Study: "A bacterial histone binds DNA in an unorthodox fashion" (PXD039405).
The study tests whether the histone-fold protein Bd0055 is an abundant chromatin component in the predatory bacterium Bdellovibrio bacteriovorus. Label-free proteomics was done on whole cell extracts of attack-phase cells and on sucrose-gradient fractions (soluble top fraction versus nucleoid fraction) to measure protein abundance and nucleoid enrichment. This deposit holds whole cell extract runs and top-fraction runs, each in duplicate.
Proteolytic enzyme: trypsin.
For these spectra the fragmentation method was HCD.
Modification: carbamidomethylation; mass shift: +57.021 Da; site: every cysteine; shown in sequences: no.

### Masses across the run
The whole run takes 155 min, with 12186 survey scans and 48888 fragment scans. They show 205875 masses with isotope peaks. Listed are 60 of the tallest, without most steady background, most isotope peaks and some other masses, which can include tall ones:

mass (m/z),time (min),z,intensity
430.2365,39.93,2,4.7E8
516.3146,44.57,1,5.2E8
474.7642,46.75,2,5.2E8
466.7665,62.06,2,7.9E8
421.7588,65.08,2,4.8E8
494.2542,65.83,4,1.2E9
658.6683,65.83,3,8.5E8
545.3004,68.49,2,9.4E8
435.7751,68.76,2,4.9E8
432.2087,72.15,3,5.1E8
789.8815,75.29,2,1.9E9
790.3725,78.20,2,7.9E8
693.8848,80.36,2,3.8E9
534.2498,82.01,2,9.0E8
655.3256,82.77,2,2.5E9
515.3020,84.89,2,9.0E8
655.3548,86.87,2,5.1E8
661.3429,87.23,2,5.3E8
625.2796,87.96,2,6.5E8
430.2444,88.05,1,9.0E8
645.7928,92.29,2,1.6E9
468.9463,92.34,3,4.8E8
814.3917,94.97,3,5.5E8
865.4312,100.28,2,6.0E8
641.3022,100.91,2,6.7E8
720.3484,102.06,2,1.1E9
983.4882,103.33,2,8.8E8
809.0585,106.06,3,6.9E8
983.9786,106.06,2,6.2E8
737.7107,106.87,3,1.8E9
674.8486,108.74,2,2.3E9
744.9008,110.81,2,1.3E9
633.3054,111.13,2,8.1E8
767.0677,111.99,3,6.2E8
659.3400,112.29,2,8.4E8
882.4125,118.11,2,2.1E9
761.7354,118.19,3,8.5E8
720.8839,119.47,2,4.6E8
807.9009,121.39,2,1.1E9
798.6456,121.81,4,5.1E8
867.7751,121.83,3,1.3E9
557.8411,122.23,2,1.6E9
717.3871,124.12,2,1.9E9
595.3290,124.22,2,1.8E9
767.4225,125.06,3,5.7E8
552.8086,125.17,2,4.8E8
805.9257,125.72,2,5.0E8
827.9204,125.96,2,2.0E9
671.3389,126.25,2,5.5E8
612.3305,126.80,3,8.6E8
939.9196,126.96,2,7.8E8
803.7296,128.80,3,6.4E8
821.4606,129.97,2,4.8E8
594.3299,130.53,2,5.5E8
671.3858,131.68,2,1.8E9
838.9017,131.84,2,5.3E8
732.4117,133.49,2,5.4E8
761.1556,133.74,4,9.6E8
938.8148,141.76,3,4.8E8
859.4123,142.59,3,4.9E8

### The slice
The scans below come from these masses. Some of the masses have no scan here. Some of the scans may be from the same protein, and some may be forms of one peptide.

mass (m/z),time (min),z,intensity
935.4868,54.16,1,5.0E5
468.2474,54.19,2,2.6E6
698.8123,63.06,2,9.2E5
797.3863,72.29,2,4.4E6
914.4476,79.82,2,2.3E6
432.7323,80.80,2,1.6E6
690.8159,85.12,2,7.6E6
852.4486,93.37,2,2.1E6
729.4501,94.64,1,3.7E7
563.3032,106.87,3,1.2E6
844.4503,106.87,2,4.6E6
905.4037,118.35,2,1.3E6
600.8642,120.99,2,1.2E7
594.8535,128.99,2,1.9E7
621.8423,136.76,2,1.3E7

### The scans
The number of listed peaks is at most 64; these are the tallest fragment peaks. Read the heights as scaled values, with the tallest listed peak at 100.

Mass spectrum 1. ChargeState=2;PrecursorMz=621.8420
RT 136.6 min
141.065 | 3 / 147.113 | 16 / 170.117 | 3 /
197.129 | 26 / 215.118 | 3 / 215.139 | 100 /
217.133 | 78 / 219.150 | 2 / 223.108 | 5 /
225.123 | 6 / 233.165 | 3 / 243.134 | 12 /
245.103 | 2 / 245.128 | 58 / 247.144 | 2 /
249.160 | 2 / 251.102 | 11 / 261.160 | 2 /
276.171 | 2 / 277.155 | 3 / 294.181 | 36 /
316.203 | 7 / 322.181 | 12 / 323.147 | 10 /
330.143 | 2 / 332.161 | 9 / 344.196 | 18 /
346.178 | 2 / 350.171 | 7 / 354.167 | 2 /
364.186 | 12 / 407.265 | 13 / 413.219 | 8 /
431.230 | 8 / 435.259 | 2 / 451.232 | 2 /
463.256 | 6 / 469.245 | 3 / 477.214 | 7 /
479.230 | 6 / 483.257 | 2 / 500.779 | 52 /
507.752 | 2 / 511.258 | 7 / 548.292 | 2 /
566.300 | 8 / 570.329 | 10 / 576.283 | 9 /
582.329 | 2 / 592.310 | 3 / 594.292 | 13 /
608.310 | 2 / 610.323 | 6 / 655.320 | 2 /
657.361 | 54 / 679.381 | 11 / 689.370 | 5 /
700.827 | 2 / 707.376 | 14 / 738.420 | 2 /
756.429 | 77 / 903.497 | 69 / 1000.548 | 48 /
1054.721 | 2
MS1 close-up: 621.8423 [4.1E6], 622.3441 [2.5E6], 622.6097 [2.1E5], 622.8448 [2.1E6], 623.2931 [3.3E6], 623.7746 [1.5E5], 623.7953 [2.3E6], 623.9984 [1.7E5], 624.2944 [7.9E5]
Peptide: ELPFVSYLFK
Confidence: 99%
Runners-up: -
Fragment annotation:
147.113,y1
215.139,a2
217.133,int. PF-CO
219.150,int. FV-CO
223.108,int. SY-CO
225.123,b2-H2O
233.165,int. LF-CO
243.134,b2
245.128,int. PF
247.144,int. FV
251.102,int. SY
261.160,int. LF
276.171,y2-H2O
277.155,y2-NH3
294.181,y2
332.161,int. VSY-H2O
344.196,int. PFV
346.178,int. SYL-H2O
350.171,int. VSY
364.186,int. SYL
407.265,y3
431.230,int. PFVS
463.256,int. VSYL
469.245,b4-H2O
500.779,y8++
511.258,int. SYLF
570.329,y4
594.292,int. PFVSY
657.361,y5
707.376,int. PFVSYL
738.420,y6-H2O
756.429,y6
903.497,y7
1000.548,y8

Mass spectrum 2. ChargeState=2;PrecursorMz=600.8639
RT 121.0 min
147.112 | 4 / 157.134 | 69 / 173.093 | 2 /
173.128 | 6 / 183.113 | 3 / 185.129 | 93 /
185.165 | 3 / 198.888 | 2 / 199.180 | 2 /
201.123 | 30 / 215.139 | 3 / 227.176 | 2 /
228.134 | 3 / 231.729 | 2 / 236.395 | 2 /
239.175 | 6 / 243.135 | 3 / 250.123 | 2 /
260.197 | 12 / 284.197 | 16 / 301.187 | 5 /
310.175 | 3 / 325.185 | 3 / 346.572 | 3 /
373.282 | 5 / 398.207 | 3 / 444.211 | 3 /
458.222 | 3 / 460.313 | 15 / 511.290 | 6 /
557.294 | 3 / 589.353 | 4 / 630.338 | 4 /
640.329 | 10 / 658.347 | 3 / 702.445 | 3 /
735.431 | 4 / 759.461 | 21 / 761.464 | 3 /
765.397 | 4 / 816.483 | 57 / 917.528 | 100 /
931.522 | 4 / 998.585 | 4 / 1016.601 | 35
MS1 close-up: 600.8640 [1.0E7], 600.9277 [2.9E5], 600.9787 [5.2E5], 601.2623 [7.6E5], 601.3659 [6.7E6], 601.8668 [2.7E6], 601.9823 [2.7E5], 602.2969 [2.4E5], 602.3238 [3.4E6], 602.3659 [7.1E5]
Peptide: ALVTGGLESILK
Confidence: 85%
Runners-up: ALVTGGLESLLK, 10%
These differ only by I and L, which have the same mass.
Fragment annotation (first sequence):
147.112,y1
157.134,a2
173.128,int. VT-CO
183.113,int. VT-H2O
185.129,b2
199.180,int. IL-CO
201.123,int. VT
215.139,int. LE-CO
227.176,int. IL
228.134,int. GGL
243.135,int. LE
260.197,y2
284.197,b3
373.282,y3
460.313,y4
589.353,y5
702.445,y6
759.461,y7
816.483,y8
917.528,y9
998.585,y10-H2O
1016.601,y10

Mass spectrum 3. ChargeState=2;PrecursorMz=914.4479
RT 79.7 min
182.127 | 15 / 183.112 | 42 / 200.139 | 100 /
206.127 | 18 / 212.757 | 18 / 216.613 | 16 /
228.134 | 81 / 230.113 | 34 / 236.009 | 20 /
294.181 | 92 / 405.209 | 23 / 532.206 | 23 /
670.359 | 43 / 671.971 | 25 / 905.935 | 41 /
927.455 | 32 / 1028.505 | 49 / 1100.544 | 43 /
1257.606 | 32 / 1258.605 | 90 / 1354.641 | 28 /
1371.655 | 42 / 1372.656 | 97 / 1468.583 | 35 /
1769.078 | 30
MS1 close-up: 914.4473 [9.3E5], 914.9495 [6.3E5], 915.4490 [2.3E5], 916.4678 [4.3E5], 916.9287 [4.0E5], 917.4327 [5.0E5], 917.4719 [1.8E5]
Peptide: QVTQNGTATQETFQFK
Confidence: 90%
Runners-up: -
Fragment annotation:
200.139,a2
228.134,b2
230.113,int. TQ
294.181,y2
405.209,y3-NH3
670.359,y5
905.935,prec-NH3++
927.455,y7
1028.505,y8
1257.606,y11
1371.655,y12

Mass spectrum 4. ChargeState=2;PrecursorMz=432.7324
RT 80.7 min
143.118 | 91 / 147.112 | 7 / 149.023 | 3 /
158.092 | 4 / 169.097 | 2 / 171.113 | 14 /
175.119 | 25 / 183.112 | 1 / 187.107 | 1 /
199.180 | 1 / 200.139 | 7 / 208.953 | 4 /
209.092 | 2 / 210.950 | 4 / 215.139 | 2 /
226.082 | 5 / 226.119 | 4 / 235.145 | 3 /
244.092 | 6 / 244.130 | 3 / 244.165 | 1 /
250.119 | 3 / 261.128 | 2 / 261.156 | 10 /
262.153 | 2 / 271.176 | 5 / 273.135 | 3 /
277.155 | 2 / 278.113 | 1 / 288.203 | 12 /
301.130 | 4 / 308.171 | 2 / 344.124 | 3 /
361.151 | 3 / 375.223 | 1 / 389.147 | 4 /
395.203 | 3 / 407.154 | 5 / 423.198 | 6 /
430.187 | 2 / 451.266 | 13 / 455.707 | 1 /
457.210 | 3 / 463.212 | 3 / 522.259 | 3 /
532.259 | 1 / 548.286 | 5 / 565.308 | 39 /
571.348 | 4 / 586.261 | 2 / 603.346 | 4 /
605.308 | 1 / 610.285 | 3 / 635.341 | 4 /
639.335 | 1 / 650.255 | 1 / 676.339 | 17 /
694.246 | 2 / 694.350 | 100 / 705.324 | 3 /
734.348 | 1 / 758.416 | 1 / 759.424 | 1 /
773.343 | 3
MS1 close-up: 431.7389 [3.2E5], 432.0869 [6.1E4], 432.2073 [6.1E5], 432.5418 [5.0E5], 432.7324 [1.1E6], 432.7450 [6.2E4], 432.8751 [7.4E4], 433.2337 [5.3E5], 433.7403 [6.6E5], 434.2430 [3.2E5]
Peptide: GIENYLR
Confidence: 99%
Runners-up: -
Fragment annotation:
143.118,a2
158.092,y1-NH3
171.113,b2
175.119,y1
226.082,int. EN-H2O
244.092,int. EN
250.119,int. NY-CO
271.176,y2-NH3
277.155,int. YL
278.113,int. NY
288.203,y2
389.147,int. ENY-H2O
407.154,int. ENY
451.266,y3
548.286,y4-NH3
565.308,y4
676.339,y5-H2O
694.350,y5

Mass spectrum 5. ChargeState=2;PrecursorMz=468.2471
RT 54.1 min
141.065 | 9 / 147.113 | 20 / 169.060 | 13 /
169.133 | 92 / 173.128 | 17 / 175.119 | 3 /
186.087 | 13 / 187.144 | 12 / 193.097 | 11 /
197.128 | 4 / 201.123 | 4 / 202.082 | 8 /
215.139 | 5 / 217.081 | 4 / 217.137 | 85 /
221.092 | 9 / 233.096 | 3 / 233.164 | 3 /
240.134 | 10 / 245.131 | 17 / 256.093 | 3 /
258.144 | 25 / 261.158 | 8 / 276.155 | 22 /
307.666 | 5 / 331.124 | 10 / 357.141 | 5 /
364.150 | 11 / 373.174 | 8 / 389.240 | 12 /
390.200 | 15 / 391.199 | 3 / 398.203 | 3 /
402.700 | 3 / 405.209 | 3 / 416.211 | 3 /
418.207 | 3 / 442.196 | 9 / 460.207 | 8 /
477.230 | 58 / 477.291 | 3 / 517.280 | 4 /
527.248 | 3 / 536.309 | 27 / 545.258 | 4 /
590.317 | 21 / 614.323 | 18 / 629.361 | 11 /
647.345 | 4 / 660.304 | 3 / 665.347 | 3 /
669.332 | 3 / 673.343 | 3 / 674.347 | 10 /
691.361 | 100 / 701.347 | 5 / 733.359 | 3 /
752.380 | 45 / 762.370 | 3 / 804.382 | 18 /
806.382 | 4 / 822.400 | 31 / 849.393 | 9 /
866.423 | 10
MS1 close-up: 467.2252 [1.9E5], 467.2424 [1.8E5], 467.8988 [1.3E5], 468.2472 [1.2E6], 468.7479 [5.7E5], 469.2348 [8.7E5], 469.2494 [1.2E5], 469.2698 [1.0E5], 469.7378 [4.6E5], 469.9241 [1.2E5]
Peptide: IMTLSNEK
Confidence: 99%
Runners-up: -
Fragment annotation:
147.113,y1
173.128,int. LS-CO
187.144,int. TL-CO
197.128,int. TL-H2O
201.123,int. LS
202.082,int. SN
215.139,int. TL
217.137,a2
233.096,int. MT
245.131,b2
258.144,y2-H2O
276.155,y2
331.124,int. SNE
373.174,y3-NH3
390.200,y3
402.700,y7-H2O++
416.211,int. TLSN
460.207,y4-NH3
477.230,y4
590.317,y5
691.361,y6
822.400,y7

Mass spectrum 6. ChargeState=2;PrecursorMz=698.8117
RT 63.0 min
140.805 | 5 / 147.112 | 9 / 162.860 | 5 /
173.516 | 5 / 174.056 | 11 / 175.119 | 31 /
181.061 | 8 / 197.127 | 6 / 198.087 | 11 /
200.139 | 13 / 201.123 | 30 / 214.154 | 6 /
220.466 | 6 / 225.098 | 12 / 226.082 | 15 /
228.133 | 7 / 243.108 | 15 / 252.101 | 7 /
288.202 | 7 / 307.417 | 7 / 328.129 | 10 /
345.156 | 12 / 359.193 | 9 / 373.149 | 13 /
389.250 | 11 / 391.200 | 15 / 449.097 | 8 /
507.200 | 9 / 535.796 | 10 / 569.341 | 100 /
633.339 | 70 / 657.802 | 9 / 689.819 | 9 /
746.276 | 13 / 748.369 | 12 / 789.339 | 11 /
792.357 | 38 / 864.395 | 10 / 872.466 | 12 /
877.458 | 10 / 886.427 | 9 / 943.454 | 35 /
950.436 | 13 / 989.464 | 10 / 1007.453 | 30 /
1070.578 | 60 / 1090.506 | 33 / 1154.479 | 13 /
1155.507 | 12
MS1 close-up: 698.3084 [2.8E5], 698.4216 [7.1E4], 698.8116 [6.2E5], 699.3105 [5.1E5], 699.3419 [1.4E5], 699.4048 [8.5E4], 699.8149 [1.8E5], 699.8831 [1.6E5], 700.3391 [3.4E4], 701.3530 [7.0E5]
Peptide: QNFGSDDPM[Oxidation]TIR
Confidence: 99%
Runners-up: -
Fragment annotation:
175.119,y1
225.098,b2-H2O
226.082,b2-NH3
243.108,b2
288.202,y2
373.149,b3-NH3
389.250,y3
569.341,y5-CH4SO
633.339,y5
689.819,prec-H2O++
746.276,b7-H2O
748.369,y6
886.427,y8-CH4SO
943.454,y9-CH4SO
950.436,y8
1007.453,y9

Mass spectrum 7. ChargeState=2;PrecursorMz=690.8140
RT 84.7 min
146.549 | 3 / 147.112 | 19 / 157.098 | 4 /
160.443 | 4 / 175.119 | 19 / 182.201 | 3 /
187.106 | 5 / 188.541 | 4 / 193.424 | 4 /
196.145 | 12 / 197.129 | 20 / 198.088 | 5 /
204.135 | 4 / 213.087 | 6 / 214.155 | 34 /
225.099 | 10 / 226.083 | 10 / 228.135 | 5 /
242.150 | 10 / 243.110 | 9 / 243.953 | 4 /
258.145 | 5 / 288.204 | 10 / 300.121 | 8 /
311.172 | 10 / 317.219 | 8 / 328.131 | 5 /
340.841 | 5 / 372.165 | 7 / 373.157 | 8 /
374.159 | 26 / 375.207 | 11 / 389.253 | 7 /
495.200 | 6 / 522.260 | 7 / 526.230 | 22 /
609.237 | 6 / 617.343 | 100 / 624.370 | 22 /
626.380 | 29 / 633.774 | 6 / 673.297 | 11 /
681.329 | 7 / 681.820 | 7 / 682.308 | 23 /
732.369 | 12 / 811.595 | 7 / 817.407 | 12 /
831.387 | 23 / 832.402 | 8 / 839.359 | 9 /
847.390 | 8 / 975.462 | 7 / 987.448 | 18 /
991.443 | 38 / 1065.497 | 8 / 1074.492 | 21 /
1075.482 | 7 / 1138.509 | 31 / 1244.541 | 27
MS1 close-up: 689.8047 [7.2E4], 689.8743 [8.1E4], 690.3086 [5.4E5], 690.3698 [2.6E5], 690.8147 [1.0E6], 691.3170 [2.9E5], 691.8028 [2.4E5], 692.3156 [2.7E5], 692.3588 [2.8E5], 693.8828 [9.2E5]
Relative to scan 6, the neutral mass is about 16.00 Da lighter. Recurring here: that scan's b2, y1, y2 and y3. Shifted by that mass: that scan's y5 to 617.343, y6 to 732.369, y9 to 991.443.
Peptide: QNFGSDDPMTIR
Confidence: 99%
Runners-up: -
Fragment annotation:
175.119,y1
225.099,b2-H2O
226.083,b2-NH3
243.110,b2
288.204,y2
372.165,b3-H2O
373.157,b3-NH3
389.253,y3
617.343,y5
681.820,prec-H2O++
682.308,prec-NH3++
732.369,y6
847.390,y7
991.443,y9
1138.509,y10

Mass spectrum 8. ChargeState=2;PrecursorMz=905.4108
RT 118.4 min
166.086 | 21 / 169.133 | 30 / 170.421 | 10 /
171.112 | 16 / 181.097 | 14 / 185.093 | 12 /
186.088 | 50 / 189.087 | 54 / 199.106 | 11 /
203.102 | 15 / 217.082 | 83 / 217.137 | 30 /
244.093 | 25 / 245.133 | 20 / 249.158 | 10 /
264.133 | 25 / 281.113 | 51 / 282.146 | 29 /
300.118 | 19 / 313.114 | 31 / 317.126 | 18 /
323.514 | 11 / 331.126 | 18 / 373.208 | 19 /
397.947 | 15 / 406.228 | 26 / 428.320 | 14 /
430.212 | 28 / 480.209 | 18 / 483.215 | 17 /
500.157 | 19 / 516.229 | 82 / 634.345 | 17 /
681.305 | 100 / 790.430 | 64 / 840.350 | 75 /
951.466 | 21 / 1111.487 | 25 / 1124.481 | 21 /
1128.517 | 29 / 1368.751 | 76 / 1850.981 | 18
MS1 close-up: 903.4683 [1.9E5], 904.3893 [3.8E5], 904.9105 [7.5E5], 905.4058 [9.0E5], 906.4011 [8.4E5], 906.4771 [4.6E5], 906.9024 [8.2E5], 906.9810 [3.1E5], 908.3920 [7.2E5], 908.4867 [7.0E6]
Peptide: IMGQIDNNAGNPTTTDF isolated at M+1
Confidence: 90%
Runners-up: -
Fragment annotation:
166.086,y1
217.137,a2
245.133,b2
281.113,y2
317.126,int. MGQ
430.212,b4
483.215,y4
516.229,int. PTTTD
681.305,y6
1111.487,b11-NH3
1128.517,b11

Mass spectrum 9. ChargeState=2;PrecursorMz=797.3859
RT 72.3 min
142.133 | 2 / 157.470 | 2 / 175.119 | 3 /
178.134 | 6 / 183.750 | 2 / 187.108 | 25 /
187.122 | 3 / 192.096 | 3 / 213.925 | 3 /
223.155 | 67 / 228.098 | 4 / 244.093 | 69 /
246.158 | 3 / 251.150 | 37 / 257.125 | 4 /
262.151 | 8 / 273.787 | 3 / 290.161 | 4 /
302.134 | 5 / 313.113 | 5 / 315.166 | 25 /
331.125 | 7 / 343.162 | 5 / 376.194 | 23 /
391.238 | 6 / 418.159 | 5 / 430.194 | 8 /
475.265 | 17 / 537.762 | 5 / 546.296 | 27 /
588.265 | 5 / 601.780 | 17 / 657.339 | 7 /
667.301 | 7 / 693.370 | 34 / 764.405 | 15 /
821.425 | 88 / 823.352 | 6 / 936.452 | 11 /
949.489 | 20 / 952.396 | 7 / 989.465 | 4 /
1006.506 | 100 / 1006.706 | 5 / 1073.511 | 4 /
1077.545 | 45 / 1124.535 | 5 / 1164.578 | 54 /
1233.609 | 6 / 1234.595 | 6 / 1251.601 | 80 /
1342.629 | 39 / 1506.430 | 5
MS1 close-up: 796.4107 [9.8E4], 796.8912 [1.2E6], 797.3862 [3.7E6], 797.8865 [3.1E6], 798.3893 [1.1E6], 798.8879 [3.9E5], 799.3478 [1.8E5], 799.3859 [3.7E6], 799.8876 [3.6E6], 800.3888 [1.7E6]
Peptide: GADVSSAGQGAFAVNSR
Confidence: 99%
Runners-up: -
Fragment annotation:
175.119,y1
187.108,int. VS
244.093,b3
257.125,int. AGQ
262.151,y2
302.134,int. DVS
315.166,a4
343.162,b4
376.194,y3
430.194,b5
475.265,y4
546.296,y5
588.265,b7
693.370,y6
764.405,y7
821.425,y8
949.489,y9
1006.506,y10
1077.545,y11
1164.578,y12
1233.609,y13-H2O
1251.601,y13

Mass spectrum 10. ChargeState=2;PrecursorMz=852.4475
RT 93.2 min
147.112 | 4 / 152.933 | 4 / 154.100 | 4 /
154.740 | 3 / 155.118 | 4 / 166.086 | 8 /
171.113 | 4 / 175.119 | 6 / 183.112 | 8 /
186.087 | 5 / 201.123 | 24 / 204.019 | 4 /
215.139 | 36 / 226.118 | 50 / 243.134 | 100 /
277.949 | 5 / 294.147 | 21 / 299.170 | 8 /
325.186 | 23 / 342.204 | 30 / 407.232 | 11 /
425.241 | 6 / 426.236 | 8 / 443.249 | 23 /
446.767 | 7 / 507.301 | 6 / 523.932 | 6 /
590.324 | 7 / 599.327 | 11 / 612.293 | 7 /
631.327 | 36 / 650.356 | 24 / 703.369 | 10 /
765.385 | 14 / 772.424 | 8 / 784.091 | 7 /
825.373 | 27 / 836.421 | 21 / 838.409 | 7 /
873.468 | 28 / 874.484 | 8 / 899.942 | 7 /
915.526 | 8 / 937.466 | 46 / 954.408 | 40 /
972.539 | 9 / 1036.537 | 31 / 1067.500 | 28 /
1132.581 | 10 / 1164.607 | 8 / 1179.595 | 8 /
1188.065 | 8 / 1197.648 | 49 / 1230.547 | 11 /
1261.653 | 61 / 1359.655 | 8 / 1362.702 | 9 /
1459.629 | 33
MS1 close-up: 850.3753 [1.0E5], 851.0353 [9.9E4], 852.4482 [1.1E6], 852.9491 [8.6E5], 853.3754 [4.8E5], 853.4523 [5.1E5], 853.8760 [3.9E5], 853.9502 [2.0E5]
Peptide: LEVTPQVTADGSVIM[Oxidation]K
Confidence: 99%
Runners-up: -
Fragment annotation:
147.112,y1
183.112,int. VT-H2O
201.123,int. VT
215.139,a2
226.118,int. PQ
243.134,b2
294.147,y2
325.186,int. PQV
342.204,b3
407.232,y3
425.241,b4-H2O
426.236,int. VTPQ
443.249,b4
599.327,y12-CH4SO++
631.327,y12++
650.356,y6
765.385,y7
772.424,y8-CH4SO
836.421,y8
873.468,y9-CH4SO
937.466,y9
972.539,y10-CH4SO
1036.537,y10
1164.607,y11
1197.648,y12-CH4SO
1261.653,y12
1362.702,y13

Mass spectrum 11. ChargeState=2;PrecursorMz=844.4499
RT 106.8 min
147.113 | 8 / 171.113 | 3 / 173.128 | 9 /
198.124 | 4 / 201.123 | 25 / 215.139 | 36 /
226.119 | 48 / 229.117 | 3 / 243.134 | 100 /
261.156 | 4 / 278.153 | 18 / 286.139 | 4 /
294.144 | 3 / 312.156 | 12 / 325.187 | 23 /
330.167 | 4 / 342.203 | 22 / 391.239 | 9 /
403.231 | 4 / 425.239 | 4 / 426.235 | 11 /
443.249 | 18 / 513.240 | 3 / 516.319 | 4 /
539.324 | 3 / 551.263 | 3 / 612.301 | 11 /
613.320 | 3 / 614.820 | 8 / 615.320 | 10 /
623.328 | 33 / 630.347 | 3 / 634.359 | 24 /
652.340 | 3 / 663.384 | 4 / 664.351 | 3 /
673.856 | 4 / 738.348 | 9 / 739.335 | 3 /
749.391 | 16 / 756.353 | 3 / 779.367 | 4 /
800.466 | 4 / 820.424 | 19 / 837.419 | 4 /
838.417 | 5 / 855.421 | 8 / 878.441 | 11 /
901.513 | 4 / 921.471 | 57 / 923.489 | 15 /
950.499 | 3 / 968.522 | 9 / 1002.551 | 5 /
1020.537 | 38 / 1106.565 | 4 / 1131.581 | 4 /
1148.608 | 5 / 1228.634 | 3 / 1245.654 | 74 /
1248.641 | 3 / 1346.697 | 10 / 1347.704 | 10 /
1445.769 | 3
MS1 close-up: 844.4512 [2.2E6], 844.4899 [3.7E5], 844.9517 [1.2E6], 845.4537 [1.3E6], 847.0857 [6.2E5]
Against scan 10, this peptide measures about 16.00 Da lighter. The peaks in common include scan 10's b2, b3, b4 and y1. Shifted by that mass: scan 10's y2 to 278.153, y3 to 391.239, y6 to 634.359, y7 to 749.391, y8 to 820.424.
Peptide: LEVTPQVTADGSVIMK
Confidence: 99%
Runners-up: -
Fragment annotation:
147.113,y1
173.128,int. VT-CO
198.124,int. PQ-CO
201.123,int. VT
215.139,a2
226.119,int. PQ
229.117,int. EV
243.134,b2
278.153,y2
312.156,int. EVT-H2O
325.187,int. PQV
330.167,int. EVT
342.203,b3
391.239,y3
425.239,b4-H2O
426.235,int. VTPQ
443.249,b4
612.301,int. PQVTAD
614.820,y12-NH3++
615.320,y12-NH3++ 13C
623.328,y12++
634.359,y6
673.856,y13++
749.391,y7
820.424,y8
921.471,y9
1020.537,y10
1131.581,y11-NH3
1148.608,y11
1228.634,y12-NH3
1245.654,y12
1346.697,y13
1347.704,y13 13C
1445.769,y14

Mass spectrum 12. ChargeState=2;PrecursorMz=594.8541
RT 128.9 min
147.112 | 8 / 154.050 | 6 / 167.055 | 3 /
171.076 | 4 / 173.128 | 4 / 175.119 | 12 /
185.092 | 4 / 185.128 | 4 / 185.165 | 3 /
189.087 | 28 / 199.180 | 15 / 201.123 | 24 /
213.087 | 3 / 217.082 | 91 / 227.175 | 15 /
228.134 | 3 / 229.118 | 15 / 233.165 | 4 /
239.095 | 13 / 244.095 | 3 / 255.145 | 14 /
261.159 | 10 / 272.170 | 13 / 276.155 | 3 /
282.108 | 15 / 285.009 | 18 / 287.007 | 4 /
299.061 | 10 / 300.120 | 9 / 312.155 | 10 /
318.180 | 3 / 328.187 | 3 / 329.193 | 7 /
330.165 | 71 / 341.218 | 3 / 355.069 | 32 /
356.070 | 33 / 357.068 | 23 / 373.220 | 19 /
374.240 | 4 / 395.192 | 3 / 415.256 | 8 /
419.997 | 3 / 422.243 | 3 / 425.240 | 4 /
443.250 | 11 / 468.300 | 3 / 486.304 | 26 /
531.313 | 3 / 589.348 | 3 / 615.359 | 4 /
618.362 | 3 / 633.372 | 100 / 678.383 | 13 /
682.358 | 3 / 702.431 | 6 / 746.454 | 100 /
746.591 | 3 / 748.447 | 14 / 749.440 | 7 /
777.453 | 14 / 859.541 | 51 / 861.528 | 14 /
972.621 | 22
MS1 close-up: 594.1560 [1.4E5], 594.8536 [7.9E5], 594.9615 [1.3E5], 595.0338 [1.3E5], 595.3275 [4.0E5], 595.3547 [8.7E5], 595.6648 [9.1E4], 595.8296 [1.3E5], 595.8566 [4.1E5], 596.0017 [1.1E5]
Peptide: SELLIFLTPR
Confidence: 99%
Runners-up: -
Fragment annotation:
175.119,y1
189.087,a2
199.180,int. LL-CO
217.082,b2
227.175,int. LL
233.165,int. IF-CO
255.145,y2-NH3
261.159,int. IF
272.170,y2
312.155,b3-H2O
330.165,b3
373.220,y3
415.256,a4
425.240,b4-H2O
443.250,b4
486.304,y4
615.359,y5-H2O
633.372,y5
746.454,y6
859.541,y7
972.621,y8

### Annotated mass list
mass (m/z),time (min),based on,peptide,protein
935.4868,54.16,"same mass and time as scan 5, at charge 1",IMTLSNEK,pilQ
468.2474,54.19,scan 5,IMTLSNEK,pilQ
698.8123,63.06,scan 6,QNFGSDDPM[Oxidation]TIR,PNPLA domain-containing protein (Q6MGP2)
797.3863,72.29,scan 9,GADVSSAGQGAFAVNSR,pilQ
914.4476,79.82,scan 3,QVTQNGTATQETFQFK,pilQ
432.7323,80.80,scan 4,GIENYLR,PNPLA domain-containing protein (Q6MGP2)
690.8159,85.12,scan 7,QNFGSDDPMTIR,PNPLA domain-containing protein (Q6MGP2)
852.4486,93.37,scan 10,LEVTPQVTADGSVIM[Oxidation]K,pilQ
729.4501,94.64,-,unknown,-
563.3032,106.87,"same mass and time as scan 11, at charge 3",LEVTPQVTADGSVIMK,pilQ
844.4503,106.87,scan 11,LEVTPQVTADGSVIMK,pilQ
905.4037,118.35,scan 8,IMGQIDNNAGNPTTTDF isolated at M+1,pilQ
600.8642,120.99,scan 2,ALVTGGLESILK,PNPLA domain-containing protein (Q6MGP2)
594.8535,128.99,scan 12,SELLIFLTPR,pilQ
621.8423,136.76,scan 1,ELPFVSYLFK,pilQ

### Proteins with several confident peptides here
- Scans 1, 3, 5, 8, 9, 10, 11 and 12: 7 peptides of Fimbrial assembly protein (pilQ, Q6MPI6). These scans cover residues 565-572, 585-600, 606-621, 630-646, 682-691 and 700-726 of its 726 residues.
- Scans 2, 4, 6 and 7: 3 peptides of PNPLA domain-containing protein (Bd3882, Q6MGP2). These scans cover residues 48-59, 133-144 and 157-163 of its 399 residues.